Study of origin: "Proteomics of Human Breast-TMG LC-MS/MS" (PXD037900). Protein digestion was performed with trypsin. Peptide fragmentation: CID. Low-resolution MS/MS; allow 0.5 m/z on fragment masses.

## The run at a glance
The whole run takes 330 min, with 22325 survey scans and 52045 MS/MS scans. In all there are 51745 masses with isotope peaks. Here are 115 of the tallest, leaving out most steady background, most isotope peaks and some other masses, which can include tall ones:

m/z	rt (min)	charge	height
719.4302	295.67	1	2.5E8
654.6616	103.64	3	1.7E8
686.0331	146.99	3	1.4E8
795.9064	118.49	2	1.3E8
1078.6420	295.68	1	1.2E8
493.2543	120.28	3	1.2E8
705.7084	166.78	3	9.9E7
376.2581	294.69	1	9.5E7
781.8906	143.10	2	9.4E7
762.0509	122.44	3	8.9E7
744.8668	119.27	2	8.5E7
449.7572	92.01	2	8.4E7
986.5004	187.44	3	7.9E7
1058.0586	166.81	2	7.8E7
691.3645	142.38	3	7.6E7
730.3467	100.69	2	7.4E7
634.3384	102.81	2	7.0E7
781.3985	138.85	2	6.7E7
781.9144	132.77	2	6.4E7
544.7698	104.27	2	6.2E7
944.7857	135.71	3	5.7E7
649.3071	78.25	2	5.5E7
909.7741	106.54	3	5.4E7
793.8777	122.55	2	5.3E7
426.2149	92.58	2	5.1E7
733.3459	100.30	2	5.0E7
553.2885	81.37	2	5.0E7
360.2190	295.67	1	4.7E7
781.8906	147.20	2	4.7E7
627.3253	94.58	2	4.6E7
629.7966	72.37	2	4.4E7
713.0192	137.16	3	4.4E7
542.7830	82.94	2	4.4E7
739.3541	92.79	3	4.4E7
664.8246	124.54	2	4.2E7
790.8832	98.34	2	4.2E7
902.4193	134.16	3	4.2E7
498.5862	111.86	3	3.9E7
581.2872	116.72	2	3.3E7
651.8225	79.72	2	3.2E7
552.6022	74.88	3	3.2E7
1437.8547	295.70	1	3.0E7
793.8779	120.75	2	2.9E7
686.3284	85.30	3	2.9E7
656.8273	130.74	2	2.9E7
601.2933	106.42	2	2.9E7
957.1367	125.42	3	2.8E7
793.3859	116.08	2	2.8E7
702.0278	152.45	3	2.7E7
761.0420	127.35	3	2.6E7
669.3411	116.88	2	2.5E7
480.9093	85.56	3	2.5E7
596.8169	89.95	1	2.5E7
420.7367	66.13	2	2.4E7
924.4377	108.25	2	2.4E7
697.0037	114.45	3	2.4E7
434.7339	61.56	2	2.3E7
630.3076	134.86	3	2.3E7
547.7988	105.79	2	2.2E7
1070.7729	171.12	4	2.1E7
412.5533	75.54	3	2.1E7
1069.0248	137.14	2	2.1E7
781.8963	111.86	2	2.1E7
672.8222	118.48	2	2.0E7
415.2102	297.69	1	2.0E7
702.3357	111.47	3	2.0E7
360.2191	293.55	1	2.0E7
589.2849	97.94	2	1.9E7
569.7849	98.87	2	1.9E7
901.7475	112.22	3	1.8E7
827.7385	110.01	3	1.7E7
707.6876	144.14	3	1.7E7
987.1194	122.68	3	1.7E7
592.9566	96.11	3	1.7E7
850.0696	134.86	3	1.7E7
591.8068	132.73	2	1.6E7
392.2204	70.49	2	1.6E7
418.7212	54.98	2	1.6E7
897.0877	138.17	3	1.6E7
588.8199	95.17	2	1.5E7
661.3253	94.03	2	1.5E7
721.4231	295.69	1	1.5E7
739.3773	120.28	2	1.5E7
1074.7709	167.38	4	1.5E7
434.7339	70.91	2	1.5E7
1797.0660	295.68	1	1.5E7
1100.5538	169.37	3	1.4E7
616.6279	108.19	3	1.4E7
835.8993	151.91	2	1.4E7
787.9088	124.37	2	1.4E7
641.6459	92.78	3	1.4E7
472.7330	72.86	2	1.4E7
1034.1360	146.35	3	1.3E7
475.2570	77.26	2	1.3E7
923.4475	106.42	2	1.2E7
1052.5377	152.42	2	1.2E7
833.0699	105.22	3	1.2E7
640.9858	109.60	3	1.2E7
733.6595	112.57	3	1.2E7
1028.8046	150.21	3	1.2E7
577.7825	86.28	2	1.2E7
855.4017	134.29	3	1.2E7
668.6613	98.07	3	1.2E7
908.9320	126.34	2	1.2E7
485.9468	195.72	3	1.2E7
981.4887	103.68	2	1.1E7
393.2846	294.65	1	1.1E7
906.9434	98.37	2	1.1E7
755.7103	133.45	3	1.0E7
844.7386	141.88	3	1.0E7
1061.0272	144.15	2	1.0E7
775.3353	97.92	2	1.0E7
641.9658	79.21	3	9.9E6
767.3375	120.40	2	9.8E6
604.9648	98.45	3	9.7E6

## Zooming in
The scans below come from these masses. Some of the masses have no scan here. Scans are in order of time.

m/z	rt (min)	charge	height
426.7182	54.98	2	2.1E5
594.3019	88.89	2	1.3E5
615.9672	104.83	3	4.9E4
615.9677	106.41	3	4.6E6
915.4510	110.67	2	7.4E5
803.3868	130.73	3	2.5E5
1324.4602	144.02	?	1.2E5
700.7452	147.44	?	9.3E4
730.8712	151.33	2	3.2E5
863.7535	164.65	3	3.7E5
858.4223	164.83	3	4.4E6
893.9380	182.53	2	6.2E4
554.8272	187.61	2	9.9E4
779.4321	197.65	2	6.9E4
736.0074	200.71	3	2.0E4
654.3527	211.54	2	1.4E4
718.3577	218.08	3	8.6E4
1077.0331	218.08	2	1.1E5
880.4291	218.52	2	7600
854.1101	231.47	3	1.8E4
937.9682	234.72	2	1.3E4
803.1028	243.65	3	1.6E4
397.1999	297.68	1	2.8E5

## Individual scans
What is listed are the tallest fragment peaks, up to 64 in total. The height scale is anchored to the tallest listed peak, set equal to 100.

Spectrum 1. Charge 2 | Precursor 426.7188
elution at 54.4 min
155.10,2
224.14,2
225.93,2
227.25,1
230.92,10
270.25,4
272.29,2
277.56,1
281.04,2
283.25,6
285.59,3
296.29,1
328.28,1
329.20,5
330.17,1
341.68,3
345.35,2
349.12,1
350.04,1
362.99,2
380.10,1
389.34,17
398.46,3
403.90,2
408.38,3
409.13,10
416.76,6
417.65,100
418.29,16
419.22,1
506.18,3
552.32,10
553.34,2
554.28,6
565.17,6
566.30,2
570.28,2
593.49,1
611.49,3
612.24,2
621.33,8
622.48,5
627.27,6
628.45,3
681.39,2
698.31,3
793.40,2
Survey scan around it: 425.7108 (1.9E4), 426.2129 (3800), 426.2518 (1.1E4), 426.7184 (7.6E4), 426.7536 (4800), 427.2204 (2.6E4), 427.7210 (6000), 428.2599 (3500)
Peak annotations: y3 at 329.20, y5 at 570.28, y5 2+ at 285.59, y6 at 627.27, y7 at 698.31, b4 at 283.25, y5-H2O at 552.32, b6-H2O at 506.18, precursor-H2O 2+ at 417.65, y6 iso1 at 628.45
Interpretation: GPAGP[+15.9949]QGPR
Assignment confidence: 0.35
Competing matches: GPAGPQGP[+15.9949]R, 0.35; another sequence or form, 0.30
The peaks do not settle the modification site.

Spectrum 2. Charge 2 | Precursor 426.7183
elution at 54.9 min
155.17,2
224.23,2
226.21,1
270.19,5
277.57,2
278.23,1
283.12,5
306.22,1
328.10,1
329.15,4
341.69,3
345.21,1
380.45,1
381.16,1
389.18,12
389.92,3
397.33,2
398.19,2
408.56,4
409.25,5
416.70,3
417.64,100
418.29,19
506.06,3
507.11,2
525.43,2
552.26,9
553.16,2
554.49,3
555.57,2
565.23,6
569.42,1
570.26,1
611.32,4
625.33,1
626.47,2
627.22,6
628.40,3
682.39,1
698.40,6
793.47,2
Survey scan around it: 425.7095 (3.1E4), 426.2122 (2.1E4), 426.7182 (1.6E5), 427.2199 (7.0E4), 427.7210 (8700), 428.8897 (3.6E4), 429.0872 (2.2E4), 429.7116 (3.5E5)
Peak annotations: y6 at 627.22, y7 at 698.40, y8 2+ at 398.19, b2 at 155.17, b4 at 283.12, b7 at 565.23, y2-H2O at 270.19, y5-H2O at 552.26, precursor-H2O 2+ at 417.64, y5-H2O iso1 at 553.16, y6 iso1 at 628.40
Interpretation: GPAGPQGP[+15.9949]R
Assignment confidence: 0.70
Competing matches: GPAGP[+15.9949]QGPR, 0.05; another sequence or form, 0.25
The peaks do not settle the modification site.

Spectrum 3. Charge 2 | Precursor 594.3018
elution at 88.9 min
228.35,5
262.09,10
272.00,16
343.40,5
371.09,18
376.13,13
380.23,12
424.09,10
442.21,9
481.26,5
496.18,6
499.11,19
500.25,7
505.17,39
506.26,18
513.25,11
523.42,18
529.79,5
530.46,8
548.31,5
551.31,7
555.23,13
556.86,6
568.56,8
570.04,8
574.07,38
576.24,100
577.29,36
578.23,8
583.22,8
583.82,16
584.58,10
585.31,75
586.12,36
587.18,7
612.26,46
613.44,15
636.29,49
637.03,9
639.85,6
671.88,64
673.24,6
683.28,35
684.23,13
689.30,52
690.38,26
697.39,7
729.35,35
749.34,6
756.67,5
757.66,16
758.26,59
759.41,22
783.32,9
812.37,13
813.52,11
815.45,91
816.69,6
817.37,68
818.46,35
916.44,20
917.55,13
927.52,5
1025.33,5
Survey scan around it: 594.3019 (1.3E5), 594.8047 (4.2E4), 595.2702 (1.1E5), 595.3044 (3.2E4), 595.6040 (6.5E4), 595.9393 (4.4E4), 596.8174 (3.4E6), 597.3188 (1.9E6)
Peak annotations: y2 at 262.09, y3 at 376.13, y4 at 505.17, y5 at 576.24, y6 at 689.30, y7 at 817.37, y8 at 916.44, y9 2+ at 523.42, b3 at 272.00, b4 at 371.09, b5 at 499.11, b6 at 612.26, b7 at 683.28, b8 at 812.37, b5-H2O at 481.26, precursor-H2O 2+ at 585.31, b5 iso1 at 500.25, y5 iso1 at 577.29, b6 iso1 at 613.44, b7 iso1 at 684.23, y6 iso1 at 690.38, y7 iso1 at 818.46, y8 iso1 at 917.55
Interpretation: AAEVQIAENSR
Assignment confidence: 0.99
Competing matches: none in contention

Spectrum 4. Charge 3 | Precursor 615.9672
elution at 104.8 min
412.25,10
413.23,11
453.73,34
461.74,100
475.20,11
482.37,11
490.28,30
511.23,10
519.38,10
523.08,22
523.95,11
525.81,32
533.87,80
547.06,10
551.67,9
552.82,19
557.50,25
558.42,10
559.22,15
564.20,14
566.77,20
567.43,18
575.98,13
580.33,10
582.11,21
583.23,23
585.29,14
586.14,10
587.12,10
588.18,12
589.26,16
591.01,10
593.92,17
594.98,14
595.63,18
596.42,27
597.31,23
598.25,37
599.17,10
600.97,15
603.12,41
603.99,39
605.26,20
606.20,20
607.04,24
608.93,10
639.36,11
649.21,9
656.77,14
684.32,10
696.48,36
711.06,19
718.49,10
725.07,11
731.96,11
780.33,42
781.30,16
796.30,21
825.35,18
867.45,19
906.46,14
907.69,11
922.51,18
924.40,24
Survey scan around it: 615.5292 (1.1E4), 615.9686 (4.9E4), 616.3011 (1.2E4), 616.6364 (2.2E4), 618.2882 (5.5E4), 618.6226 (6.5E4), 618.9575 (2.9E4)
Peak annotations: none
Interpretation: unassigned

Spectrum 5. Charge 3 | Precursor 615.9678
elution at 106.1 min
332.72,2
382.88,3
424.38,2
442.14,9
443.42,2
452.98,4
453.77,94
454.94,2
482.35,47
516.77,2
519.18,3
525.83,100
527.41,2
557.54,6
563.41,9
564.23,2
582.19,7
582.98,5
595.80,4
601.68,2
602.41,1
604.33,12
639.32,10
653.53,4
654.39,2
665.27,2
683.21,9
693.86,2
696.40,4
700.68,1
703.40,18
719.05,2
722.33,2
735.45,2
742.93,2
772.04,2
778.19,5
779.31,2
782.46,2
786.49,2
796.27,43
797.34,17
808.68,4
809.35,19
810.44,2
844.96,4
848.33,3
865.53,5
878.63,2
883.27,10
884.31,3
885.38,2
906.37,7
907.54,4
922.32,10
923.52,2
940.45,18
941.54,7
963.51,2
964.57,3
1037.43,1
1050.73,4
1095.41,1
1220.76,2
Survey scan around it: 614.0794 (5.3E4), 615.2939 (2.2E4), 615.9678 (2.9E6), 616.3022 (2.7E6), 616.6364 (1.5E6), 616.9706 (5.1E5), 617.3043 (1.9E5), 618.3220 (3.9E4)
Peak annotations: y7 at 639.32, y8 at 696.40, y9 at 809.35, y10 at 906.37, y10 2+ at 453.77, y11 at 963.51, y11 2+ at 482.35, y12 2+ at 525.83, y13 2+ at 582.19, b5 at 442.14, b8 at 683.21, b9 at 796.27, b10 at 883.27, b11 at 940.45, b12 at 1037.43, b12 2+ at 519.18, b14 2+ at 604.33, y17-H2O 2+ at 722.33, b8-H2O at 665.27, b11-H2O at 922.32, b9 iso1 at 797.34, y9 iso1 at 810.44, b10 iso1 at 884.31, y10 iso1 at 907.54, b11-H2O iso1 at 923.52, b11 iso1 at 941.54
Interpretation: TGP[+15.9949]P[+15.9949]GPSGISGPP[+15.9949]GPP[+15.9949]GPAGK
Assignment confidence: 0.50
Competing matches: TGPP[+15.9949]GP[+15.9949]SGISGPP[+15.9949]GPP[+15.9949]GPAGK, 0.15; another sequence or form, 0.35
The peaks do not settle the modification site.

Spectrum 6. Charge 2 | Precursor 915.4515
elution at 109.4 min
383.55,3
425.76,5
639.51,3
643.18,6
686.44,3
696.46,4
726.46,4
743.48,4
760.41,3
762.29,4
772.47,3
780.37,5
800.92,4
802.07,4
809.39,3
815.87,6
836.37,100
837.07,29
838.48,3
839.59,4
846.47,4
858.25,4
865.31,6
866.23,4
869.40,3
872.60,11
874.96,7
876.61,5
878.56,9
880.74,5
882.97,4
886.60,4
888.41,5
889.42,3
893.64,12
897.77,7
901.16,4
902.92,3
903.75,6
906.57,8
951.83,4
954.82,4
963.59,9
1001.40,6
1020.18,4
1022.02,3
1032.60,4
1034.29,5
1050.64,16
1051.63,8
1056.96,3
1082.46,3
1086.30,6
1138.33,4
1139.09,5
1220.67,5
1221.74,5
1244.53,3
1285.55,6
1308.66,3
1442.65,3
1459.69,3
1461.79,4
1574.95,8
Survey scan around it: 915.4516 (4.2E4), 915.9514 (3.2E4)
Peak annotations: y7 at 639.51, y8 at 696.46, y9 at 809.39, y11 at 963.59, y12 at 1050.64, y14 at 1220.67, y17 at 1461.79, y18 at 1574.95, y19 2+ at 836.37, b9 at 780.37, y12-H2O at 1032.60, y12 iso1 at 1051.63
Interpretation: TGPP[+15.9949]GPSGISGPP[+15.9949]GPP[+15.9949]GPAGK
Assignment confidence: 0.50
Competing matches: TGPP[+15.9949]GPSGISGPP[+15.9949]GPPGP[+15.9949]AGK, 0.15; another sequence or form, 0.35
The peaks do not settle the modification site.

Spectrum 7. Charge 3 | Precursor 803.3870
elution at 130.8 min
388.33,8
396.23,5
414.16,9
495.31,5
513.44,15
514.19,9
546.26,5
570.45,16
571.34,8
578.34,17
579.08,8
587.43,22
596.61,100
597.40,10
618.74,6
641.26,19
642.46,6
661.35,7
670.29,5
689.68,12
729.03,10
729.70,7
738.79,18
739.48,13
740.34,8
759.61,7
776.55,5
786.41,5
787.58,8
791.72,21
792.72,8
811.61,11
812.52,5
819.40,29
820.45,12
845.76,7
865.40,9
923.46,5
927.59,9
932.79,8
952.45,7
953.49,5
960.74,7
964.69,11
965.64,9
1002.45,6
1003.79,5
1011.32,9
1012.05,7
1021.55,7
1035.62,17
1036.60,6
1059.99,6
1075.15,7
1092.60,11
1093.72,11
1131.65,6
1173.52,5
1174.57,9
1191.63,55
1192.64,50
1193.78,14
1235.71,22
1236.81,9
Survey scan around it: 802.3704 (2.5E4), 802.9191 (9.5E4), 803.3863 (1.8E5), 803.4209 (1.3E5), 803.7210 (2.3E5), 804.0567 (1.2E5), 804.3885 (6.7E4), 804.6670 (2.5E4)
Peak annotations: y4 at 388.33, y6 at 546.26, y7 at 661.35, y9 at 819.40, y13 at 1173.52, y13 2+ at 587.43, y16 2+ at 729.03, y21 2+ at 927.59, b10 at 865.40, b11 at 952.45, b14 at 1235.71, b17 2+ at 738.79, b22 2+ at 960.74, b23 2+ at 1011.32, b26 2+ at 1131.65, y13-H2O 2+ at 578.34, b18-H2O 2+ at 786.41, a5 at 414.16, y9 iso1 at 820.45, b14 iso1 at 1236.81
Interpretation: GETGPP[+15.9949]GPVGSP[+15.9949]GLP[+15.9949]GAIGTDGTP[+15.9949]GAK
Assignment confidence: 0.30
Competing matches: GETGPPGP[+15.9949]VGSP[+15.9949]GLP[+15.9949]GAIGTDGTP[+15.9949]GAK, 0.10; another sequence or form, 0.60
The peaks do not settle the modification site.

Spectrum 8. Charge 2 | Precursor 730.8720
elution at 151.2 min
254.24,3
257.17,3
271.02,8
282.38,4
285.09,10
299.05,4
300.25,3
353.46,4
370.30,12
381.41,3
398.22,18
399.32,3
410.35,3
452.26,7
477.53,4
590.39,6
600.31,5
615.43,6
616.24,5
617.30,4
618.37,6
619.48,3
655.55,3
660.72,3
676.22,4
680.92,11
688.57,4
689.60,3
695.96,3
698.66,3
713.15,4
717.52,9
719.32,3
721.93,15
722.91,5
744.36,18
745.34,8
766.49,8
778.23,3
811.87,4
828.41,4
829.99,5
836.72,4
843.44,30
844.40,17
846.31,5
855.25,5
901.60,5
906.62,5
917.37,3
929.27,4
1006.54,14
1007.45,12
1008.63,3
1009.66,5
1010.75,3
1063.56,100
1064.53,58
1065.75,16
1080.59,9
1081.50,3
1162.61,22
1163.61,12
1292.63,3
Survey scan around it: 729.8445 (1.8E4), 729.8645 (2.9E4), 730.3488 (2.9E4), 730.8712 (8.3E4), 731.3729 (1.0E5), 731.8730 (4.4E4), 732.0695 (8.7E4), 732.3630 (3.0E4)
Peak annotations: y4 at 452.26, y5 at 615.43, y6 at 744.36, y7 at 843.44, y8 at 1006.54, y9 at 1063.56, y10 at 1162.61, b5 at 398.22, b7 at 618.37, b8 at 717.52, b10 at 1009.66, b11 at 1080.59, b7-H2O at 600.31, b9-H2O at 828.41, a5 at 370.30, a7 at 590.39, precursor-H2O 2+ at 721.93, b5 iso1 at 399.32, y6 iso1 at 745.34, y7 iso1 at 844.40, b10 iso1 at 1010.75, y9 iso1 at 1064.53, b11 iso1 at 1081.50, y10 iso1 at 1163.61
Interpretation: LGGAVGYVEYAYAK
Assignment confidence: 0.99
Competing matches: none in contention

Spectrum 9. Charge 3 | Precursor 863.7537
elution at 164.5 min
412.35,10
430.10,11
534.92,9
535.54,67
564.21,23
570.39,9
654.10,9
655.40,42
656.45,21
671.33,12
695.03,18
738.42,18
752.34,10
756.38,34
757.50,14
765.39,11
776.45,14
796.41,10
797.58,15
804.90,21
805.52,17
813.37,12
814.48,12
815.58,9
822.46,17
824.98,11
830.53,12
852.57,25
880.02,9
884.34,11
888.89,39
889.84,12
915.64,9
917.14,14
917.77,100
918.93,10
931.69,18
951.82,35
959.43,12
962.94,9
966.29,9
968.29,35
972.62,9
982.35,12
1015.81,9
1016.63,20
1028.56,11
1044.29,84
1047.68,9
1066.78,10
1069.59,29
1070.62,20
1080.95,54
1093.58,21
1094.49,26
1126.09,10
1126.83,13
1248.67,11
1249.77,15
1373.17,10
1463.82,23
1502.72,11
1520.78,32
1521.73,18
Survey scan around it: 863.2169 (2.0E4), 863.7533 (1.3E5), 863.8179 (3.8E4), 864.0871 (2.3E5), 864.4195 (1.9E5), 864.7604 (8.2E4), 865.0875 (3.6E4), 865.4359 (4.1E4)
Peak annotations: y7 at 655.40, y10 at 972.62, y11 at 1069.59, y11 2+ at 535.54, y15 2+ at 671.33, y17 2+ at 776.45, y18 2+ at 804.90, y20 2+ at 888.89, y21 2+ at 917.77, y23 2+ at 1015.81, y24 2+ at 1044.29, y25 2+ at 1093.58, b9 at 756.38, b10 at 813.37, b15 at 1248.67, b18 at 1463.82, b19 at 1520.78, b23 2+ at 968.29, b24 2+ at 1016.63, b26 2+ at 1080.95, y20-H2O 2+ at 880.02, b9-H2O at 738.42, y7 iso1 at 656.45, b9 iso1 at 757.50, y11 iso1 at 1070.62, b19 iso1 at 1521.73
Interpretation: GSDGSVGPVGPAGPIGSAGPP[+15.9949]GFPGAP[+15.9949]GP[+15.9949]K
Assignment confidence: 0.30
Competing matches: GSDGSVGPVGPAGPIGSAGPP[+15.9949]GFP[+15.9949]GAP[+15.9949]GPK, 0.10; another sequence or form, 0.60
The peaks do not settle the modification site.

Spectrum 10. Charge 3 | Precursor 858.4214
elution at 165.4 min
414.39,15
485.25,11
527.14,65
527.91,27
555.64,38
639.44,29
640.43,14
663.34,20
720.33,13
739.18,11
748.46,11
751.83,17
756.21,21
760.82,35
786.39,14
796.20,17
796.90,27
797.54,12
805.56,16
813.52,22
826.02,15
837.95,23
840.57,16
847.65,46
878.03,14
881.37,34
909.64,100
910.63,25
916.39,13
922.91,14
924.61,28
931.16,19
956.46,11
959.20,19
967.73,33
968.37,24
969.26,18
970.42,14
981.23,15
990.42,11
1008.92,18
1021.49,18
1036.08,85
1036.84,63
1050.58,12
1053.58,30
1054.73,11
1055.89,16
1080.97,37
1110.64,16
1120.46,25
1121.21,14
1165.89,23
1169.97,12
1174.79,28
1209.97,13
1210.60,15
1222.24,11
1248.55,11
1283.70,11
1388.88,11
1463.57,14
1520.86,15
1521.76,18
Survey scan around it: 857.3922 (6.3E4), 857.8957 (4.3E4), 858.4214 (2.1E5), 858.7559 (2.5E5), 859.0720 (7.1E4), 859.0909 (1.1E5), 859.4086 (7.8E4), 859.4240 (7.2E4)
Peak annotations: y4 at 414.39, y5 at 485.25, y7 at 639.44, y8 at 786.39, y10 at 956.46, y11 at 1053.58, y12 at 1110.64, y15 2+ at 663.34, y16 2+ at 720.33, y18 2+ at 796.90, y20 2+ at 881.37, y21 2+ at 909.64, y24 2+ at 1036.08, b10 at 813.52, b15 at 1248.55, b19 at 1520.86, b19 2+ at 760.82, b23 2+ at 967.73, b26 2+ at 1080.97, b28 2+ at 1165.89, y22 2+ or b23-H2O 2+ at 959.20, y7 iso1 at 640.43, y11 iso1 at 1054.73, b19 iso1 at 1521.76
Interpretation: GSDGSVGPVGPAGPIGSAGPP[+15.9949]GFPGAP[+15.9949]GPK
Assignment confidence: 0.35
Competing matches: another sequence or form, 0.65

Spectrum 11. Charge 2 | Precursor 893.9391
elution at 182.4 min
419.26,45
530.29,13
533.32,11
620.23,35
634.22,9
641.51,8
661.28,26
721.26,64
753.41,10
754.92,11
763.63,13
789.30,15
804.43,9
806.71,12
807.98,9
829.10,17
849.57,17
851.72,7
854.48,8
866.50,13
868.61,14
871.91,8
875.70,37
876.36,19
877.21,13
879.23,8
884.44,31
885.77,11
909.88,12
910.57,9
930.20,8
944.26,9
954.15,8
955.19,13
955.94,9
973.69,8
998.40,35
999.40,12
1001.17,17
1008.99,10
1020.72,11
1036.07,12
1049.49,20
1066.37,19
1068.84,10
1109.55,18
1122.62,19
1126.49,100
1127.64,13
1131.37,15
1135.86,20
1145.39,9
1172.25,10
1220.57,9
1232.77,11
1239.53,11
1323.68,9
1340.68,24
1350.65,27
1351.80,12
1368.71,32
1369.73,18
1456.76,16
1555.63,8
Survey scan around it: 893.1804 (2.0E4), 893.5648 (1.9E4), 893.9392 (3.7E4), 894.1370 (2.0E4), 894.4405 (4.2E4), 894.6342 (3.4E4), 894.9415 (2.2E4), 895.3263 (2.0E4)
Peak annotations: y3 at 419.26, y4 at 533.32, y5 at 620.23, y6 at 721.26, y7 at 884.44, y8 at 998.40, y9 at 1126.49, y10 at 1239.53, y11 at 1340.68, b6 at 661.28, b7 at 789.30, b9 at 1066.37, b12 at 1368.71, b9-NH3 at 1049.49, b12-H2O at 1350.65, y8 iso1 at 999.40, y9 iso1 at 1127.64, b12-H2O iso1 at 1351.80, b12 iso1 at 1369.73
Interpretation: IFADTIQNYTSNPFR
Assignment confidence: 0.99
Competing matches: none in contention

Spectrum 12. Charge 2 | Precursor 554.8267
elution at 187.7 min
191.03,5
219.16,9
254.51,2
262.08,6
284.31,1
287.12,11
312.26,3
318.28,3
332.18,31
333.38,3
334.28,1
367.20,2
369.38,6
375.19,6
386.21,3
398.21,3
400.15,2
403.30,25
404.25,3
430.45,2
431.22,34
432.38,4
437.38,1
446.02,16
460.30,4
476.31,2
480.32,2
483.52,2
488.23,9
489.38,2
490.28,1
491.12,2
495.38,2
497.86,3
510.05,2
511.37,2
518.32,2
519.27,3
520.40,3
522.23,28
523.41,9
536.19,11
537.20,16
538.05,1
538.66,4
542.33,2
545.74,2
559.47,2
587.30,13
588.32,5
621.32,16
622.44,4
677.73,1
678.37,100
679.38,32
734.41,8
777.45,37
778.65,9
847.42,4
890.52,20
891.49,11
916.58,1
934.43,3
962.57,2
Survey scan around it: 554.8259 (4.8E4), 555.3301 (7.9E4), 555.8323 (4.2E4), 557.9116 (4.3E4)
Peak annotations: y2 at 262.08, y3 at 375.19, y4 at 522.23, y5 at 621.32, y6 at 678.37, y7 at 777.45, y8 at 890.52, y8 2+ at 446.02, b2 at 219.16, b3 at 332.18, b4 at 431.22, b5 at 488.23, b6 at 587.30, b7 at 734.41, b8 at 847.42, b9 at 934.43, a2 at 191.03, a4 at 403.30, a5 at 460.30, precursor-H2O 2+ at 545.74, b4 iso1 at 432.38, b5 iso1 at 489.38, y4 iso1 at 523.41, b6 iso1 at 588.32, y5 iso1 at 622.44, y6 iso1 at 679.38, y8 iso1 at 891.49
Interpretation: FALVGVFISR
Assignment confidence: 0.99
Competing matches: none in contention

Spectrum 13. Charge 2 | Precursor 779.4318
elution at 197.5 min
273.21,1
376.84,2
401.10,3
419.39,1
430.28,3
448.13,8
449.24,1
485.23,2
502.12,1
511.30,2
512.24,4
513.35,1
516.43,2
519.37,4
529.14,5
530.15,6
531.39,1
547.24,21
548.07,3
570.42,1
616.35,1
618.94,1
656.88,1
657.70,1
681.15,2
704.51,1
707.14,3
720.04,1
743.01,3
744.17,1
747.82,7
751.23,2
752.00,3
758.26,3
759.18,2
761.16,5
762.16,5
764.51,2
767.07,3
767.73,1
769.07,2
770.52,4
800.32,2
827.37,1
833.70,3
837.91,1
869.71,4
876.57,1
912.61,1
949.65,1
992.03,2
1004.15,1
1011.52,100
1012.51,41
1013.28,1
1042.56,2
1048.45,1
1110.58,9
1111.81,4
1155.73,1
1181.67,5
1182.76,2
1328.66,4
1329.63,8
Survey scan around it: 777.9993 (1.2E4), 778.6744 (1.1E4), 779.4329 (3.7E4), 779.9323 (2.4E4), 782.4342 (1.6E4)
Peak annotations: y9 at 1011.52, y10 at 1110.58, y11 at 1181.67, y12 at 1328.66, b4 at 448.13, b5 at 547.24, b4-H2O at 430.28, b5-H2O at 529.14, b5-NH3 at 530.15, a5 at 519.37, precursor-H2O 2+ at 770.52, b4 iso1 at 449.24, b5 iso1 at 548.07, y9 iso1 at 1012.51, y11 iso1 at 1182.76
Interpretation: TQFAVPGEVLLLDR
Assignment confidence: 0.90
Competing matches: none in contention

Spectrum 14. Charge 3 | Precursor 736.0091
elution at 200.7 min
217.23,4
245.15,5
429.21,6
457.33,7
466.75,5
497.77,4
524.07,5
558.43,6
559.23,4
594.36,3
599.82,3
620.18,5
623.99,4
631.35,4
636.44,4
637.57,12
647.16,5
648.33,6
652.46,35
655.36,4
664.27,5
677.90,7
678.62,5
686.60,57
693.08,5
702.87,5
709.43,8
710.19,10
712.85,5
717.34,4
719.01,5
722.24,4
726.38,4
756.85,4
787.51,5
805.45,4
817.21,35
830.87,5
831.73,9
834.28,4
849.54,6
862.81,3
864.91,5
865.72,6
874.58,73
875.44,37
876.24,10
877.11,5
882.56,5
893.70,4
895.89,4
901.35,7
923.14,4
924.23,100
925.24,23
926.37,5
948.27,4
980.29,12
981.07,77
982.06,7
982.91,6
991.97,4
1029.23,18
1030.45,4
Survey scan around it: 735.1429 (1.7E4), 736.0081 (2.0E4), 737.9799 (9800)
Peak annotations: y7 at 849.54, y9 2+ at 558.43, y10 2+ at 623.99, y11 2+ at 652.46, y12 2+ at 710.19, y14 2+ at 830.87, y15 2+ at 874.58, y16 2+ at 924.23, y17 2+ at 980.29, y18 2+ at 1029.23, y18 3+ at 686.60, b2 at 245.15, b4 at 457.33, a2 at 217.23
Interpretation: FPIVSIEDGMHESDWAGWK isolated at M+2
Assignment confidence: 0.99
Competing matches: none in contention

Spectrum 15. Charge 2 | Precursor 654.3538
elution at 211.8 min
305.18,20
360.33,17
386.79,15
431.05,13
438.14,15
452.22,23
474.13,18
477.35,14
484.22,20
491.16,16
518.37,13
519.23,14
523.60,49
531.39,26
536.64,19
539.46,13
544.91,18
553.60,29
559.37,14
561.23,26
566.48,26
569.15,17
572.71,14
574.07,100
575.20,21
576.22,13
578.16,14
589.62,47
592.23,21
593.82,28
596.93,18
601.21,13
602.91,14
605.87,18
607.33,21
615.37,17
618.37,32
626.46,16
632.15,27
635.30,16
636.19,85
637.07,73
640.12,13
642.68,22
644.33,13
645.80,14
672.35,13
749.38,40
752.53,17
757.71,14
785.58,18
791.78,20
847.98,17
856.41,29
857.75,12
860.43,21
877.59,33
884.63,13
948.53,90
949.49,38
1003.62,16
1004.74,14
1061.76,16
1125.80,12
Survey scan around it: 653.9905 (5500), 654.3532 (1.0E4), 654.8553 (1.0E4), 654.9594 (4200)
Peak annotations: y3 at 305.18, y4 at 452.22, y6 at 636.19, y7 at 749.38, y8 at 877.59, y9 at 948.53, y10 at 1061.76, b4 at 431.05, b5 at 559.37, b6 at 672.35, b7 at 785.58, b8 at 856.41, b9 at 1003.62, y8-NH3 at 860.43, y10 2+ or a5 at 531.39, y9 iso1 at 949.49
Interpretation: MDIAQLLAFSAK
Assignment confidence: 0.99
Competing matches: none in contention

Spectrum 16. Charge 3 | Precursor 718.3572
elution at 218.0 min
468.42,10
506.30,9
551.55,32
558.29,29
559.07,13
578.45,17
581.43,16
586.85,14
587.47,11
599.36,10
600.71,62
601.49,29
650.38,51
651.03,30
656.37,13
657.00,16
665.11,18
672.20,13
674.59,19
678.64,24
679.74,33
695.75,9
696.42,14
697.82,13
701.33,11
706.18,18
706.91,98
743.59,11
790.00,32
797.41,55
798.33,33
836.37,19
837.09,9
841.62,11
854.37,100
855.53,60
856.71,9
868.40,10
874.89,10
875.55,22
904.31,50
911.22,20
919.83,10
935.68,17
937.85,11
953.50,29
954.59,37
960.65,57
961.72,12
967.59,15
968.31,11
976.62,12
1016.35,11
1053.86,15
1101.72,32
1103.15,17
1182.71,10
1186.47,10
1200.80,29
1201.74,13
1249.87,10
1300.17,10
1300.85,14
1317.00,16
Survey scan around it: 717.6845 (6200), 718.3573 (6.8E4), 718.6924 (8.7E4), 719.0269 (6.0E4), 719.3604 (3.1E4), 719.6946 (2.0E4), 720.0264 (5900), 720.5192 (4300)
Peak annotations: y5 at 581.43, y6 at 696.42, y7 at 797.41, y8 at 854.37, y9 at 953.50, y12 2+ at 657.00, y17 2+ at 919.83, y18 2+ at 976.62, b6 at 558.29, b9 at 954.59, b10 at 1101.72, b10 2+ at 551.55, b11 at 1200.80, b12 2+ at 650.38, b16 2+ at 868.40, b17 2+ at 904.31, b18 2+ at 960.65, y11 2+ or b11 2+ at 600.71, y7 iso1 at 798.33, b11 iso1 at 1201.74
Interpretation: NSNAGNPWLFVVGTDYALSK
Assignment confidence: 0.99
Competing matches: none in contention

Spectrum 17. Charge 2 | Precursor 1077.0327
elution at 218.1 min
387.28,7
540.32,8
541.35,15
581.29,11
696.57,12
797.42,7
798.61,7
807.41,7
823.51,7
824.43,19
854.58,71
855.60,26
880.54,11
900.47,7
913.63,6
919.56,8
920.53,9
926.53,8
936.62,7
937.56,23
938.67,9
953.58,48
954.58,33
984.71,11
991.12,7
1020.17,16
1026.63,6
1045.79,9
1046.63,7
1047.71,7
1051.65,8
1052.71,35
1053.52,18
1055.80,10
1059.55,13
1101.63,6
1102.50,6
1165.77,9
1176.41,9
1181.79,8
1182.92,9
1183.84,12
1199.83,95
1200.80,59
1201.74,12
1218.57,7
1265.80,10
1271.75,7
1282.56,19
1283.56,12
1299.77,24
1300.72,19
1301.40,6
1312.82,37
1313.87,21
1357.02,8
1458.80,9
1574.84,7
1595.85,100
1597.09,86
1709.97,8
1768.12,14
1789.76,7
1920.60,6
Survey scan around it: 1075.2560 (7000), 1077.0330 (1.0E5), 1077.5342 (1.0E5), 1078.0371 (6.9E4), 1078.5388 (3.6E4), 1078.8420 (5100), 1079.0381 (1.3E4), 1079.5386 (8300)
Same neutral mass as scan 16, in a different charge state and at about the same time. Recurring here: scan 16's b10, y5, y6, y7, y8, y9 and y17 2+.
Peak annotations: y5 at 581.29, y6 at 696.57, y7 at 797.42, y8 at 854.58, y9 at 953.58, y10 at 1052.71, y11 at 1199.83, y12 at 1312.82, y14 at 1595.85, y14 2+ at 798.61, y15 at 1709.97, y17 2+ at 919.56, y19 2+ at 1020.17, b4 at 387.28, b10 at 1101.63, b12 at 1299.77, y11-H2O at 1181.79, b6-H2O at 540.32, b6-NH3 at 541.35, b8-H2O at 823.51, b8-NH3 at 824.43, b9-NH3 at 937.56, a9 at 926.53, a12 at 1271.75, b9-NH3 iso1 at 938.67, y10 iso1 at 1053.52, b12 iso1 at 1300.72, y12 iso1 at 1313.87
Interpretation: NSNAGNPWLFVVGTDYALSK
Assignment confidence: 0.99
Competing matches: none in contention

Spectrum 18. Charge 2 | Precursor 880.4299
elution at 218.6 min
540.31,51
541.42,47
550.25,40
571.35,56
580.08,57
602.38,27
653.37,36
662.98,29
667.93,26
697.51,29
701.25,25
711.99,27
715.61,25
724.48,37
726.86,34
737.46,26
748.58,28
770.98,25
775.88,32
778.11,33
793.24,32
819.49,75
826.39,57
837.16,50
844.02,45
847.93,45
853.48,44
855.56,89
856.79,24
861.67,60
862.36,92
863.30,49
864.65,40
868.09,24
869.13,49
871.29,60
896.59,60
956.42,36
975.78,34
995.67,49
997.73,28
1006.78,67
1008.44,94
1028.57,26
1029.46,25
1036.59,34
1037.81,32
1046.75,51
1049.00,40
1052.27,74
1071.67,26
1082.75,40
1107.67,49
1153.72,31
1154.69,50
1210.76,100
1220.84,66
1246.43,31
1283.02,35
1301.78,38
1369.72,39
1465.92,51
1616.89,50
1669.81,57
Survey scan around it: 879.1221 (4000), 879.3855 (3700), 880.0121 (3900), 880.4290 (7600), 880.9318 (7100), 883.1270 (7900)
Peak annotations: y4 at 540.31, y5 at 653.37, y6 at 724.48, y8 at 896.59, y9 at 995.67, y10 at 1082.75, y11 at 1153.72, y12 at 1210.76, b5 at 550.25, b9 at 864.65, b11 at 1036.59, b12 at 1107.67, b13 at 1220.84, a8 at 737.46, precursor-H2O 2+ at 871.29
Interpretation: YDLSAGASVTAALFDMK
Assignment confidence: 0.99
Competing matches: none in contention

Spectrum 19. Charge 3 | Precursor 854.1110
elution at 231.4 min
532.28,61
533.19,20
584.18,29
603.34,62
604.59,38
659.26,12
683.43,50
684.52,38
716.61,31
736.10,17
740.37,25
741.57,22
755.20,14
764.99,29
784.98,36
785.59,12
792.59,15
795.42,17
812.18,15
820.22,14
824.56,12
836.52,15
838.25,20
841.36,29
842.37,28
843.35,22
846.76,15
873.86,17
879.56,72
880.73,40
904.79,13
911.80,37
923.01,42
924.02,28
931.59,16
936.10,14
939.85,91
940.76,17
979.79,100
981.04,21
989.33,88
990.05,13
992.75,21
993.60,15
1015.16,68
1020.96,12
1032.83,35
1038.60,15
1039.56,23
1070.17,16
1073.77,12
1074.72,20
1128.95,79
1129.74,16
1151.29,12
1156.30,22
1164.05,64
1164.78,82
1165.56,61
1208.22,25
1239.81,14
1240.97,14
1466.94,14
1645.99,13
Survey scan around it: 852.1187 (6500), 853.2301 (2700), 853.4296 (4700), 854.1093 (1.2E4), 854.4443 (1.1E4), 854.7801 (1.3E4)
Peak annotations: y5 at 532.28, y6 at 603.34, y7 at 716.61, y8 at 879.56, y19 2+ at 939.85, y20 2+ at 989.33, y21 2+ at 1038.60, b6 at 584.18, b7 at 683.43, b8 at 740.37, b17 2+ at 784.98, b18 2+ at 841.36, b19 2+ at 923.01, b20 2+ at 979.79, b21 2+ at 1015.16, b23 2+ at 1128.95, b24 2+ at 1164.05, b10-H2O at 836.52, y5 iso1 at 533.19, y8 iso1 at 880.73
Interpretation: GQEVAVVGGGNTAVEEALYLANIASK
Assignment confidence: 0.90
Competing matches: none in contention

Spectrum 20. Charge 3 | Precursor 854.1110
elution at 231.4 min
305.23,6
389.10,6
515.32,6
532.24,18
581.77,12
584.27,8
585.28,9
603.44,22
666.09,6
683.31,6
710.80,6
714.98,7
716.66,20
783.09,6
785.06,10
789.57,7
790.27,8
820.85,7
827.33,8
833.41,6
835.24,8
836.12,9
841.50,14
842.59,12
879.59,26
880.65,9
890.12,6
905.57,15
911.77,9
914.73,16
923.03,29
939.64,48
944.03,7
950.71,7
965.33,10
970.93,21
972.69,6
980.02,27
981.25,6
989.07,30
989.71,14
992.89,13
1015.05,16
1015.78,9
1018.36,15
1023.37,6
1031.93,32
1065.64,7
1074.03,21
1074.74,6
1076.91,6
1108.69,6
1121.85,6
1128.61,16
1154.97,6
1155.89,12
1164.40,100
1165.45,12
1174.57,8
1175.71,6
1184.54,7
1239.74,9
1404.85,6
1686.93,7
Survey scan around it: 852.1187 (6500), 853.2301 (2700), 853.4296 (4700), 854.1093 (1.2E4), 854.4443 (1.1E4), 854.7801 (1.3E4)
Same precursor as scan 19 and at about the same time. Shared peaks include that scan's b23 2+, b24 2+, y5, y6, y7, y8, y19 2+ and y20 2+.
Peak annotations: y3 at 305.23, y5 at 532.24, y6 at 603.44, y7 at 716.66, y8 at 879.59, y9 at 992.89, y19 2+ at 939.64, y20 2+ at 989.07, y22 2+ at 1074.03, b6 at 584.27, b7 at 683.31, b14 at 1239.74, b17 2+ at 785.06, b18 2+ at 841.50, b19 2+ at 923.03, b21 2+ at 1015.05, b23 2+ at 1128.61, b24 2+ at 1164.40, y5-NH3 at 515.32, y6-H2O at 585.28, y8 iso1 at 880.65
Interpretation: GQEVAVVGGGNTAVEEALYLANIASK
Assignment confidence: 0.90
Competing matches: none in contention

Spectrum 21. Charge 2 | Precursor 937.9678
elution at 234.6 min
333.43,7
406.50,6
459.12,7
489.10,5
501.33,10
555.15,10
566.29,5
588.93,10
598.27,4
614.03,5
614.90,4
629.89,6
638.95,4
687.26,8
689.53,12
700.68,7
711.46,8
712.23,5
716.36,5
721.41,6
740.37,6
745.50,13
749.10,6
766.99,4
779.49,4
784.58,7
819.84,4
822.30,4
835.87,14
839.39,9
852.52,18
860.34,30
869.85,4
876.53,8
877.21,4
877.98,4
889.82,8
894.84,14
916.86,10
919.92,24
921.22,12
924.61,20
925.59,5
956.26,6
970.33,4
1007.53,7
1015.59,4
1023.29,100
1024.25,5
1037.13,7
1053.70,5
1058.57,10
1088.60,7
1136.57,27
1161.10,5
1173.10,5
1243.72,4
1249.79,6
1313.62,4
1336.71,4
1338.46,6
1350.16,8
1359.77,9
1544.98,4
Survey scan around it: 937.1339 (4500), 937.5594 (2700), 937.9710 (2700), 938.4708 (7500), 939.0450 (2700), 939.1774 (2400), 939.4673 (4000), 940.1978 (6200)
Peak annotations: y7 at 745.50, y8 at 860.34, y9 at 1023.29, y10 at 1136.57, y11 at 1249.79, y12 at 1336.71, b7 at 852.52, b8 at 1015.59, b6-H2O at 721.41, a5 at 598.27, a6 at 711.46, y9 iso1 at 1024.25
Interpretation: LYDFSLIYDPMAIASR
Assignment confidence: 0.90
Competing matches: none in contention

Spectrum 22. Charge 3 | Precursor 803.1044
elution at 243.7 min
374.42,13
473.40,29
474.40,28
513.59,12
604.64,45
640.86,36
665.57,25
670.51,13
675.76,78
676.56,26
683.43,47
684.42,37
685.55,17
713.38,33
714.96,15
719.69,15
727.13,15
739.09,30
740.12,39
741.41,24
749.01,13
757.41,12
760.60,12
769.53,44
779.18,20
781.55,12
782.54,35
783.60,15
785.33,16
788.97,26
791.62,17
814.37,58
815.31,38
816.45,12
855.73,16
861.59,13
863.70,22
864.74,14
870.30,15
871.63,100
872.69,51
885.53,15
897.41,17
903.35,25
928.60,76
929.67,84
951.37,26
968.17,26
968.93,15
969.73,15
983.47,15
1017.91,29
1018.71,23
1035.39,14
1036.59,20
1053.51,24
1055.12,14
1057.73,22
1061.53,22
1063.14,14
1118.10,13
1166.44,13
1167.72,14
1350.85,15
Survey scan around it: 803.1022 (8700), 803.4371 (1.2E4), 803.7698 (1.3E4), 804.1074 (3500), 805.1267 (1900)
Peak annotations: y3 at 374.42, y4 at 473.40, y7 at 814.37, y8 at 871.63, y9 at 928.60, y10 at 1057.73, y14 2+ at 713.38, y21 2+ at 1061.53, y22 2+ at 1118.10, b7 at 683.43, b8 at 782.54, b13 2+ at 640.86, b14 at 1350.85, b14 2+ at 675.76, b20 2+ at 968.17, b21 2+ at 1017.91, b11-NH3 at 1036.59, b8 iso1 at 783.60, y7 iso1 at 815.31, y8 iso1 at 872.69
Interpretation: ATNPDAIVLSALIAEGGPIMVQAR
Assignment confidence: 0.99
Competing matches: none in contention

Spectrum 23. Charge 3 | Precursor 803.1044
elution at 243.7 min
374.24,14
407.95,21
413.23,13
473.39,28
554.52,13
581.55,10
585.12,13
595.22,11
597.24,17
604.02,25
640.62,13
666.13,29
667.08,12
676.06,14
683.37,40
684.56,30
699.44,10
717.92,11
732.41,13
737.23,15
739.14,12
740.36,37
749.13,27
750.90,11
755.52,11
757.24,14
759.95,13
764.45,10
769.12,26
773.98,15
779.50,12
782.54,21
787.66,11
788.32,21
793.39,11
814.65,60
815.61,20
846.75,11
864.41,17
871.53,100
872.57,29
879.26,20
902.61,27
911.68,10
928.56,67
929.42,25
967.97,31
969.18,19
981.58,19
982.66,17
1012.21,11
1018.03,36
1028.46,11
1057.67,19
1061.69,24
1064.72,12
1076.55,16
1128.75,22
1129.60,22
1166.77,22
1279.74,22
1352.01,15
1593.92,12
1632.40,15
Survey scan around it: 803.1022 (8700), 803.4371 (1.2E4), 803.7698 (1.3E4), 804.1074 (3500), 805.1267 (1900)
The same precursor as scan 22 and at about the same time. Shared peaks include that scan's b20 2+, b21 2+, y3, y4, y7, y8, y9 and y10.
Peak annotations: y3 at 374.24, y4 at 473.39, y7 at 814.65, y7 2+ at 407.95, y8 at 871.53, y9 at 928.56, y10 at 1057.67, y11 at 1128.75, y15 2+ at 757.24, b7 at 683.37, b8 at 782.54, b12 at 1166.77, b13 at 1279.74, b13 2+ at 640.62, b14 2+ at 676.06, b15 2+ at 740.36, b16 2+ at 769.12, b17 at 1593.92, b19 2+ at 902.61, b20 2+ at 967.97, b21 2+ at 1018.03, y6-H2O at 699.44, b8-H2O at 764.45, b16-H2O 2+ at 759.95, y7 iso1 at 815.61, y8 iso1 at 872.57, y9 iso1 at 929.42
Interpretation: ATNPDAIVLSALIAEGGPIMVQAR
Assignment confidence: 0.99
Competing matches: none in contention

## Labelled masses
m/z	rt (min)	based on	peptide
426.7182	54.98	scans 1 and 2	GPAGPQGP[+15.9949]R (uncertain)
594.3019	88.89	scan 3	AAEVQIAENSR
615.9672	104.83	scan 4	unlabelled
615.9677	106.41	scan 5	TGP[+15.9949]P[+15.9949]GPSGISGPP[+15.9949]GPP[+15.9949]GPAGK (only a guess)
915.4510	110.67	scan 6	TGPP[+15.9949]GPSGISGPP[+15.9949]GPP[+15.9949]GPAGK (uncertain)
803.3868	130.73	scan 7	GETGPP[+15.9949]GPVGSP[+15.9949]GLP[+15.9949]GAIGTDGTP[+15.9949]GAK (only a guess)
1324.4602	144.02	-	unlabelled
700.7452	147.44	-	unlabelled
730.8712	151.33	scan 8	LGGAVGYVEYAYAK
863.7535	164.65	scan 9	GSDGSVGPVGPAGPIGSAGPP[+15.9949]GFPGAP[+15.9949]GP[+15.9949]K (only a guess)
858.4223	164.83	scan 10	GSDGSVGPVGPAGPIGSAGPP[+15.9949]GFPGAP[+15.9949]GPK (only a guess)
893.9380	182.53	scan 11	IFADTIQNYTSNPFR
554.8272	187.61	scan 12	FALVGVFISR
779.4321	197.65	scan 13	TQFAVPGEVLLLDR
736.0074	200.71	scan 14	FPIVSIEDGMHESDWAGWK isolated at M+2
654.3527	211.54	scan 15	MDIAQLLAFSAK
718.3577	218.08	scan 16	NSNAGNPWLFVVGTDYALSK
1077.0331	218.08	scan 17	NSNAGNPWLFVVGTDYALSK
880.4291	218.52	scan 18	YDLSAGASVTAALFDMK
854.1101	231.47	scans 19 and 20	GQEVAVVGGGNTAVEEALYLANIASK
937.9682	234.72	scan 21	LYDFSLIYDPMAIASR
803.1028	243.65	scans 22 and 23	ATNPDAIVLSALIAEGGPIMVQAR
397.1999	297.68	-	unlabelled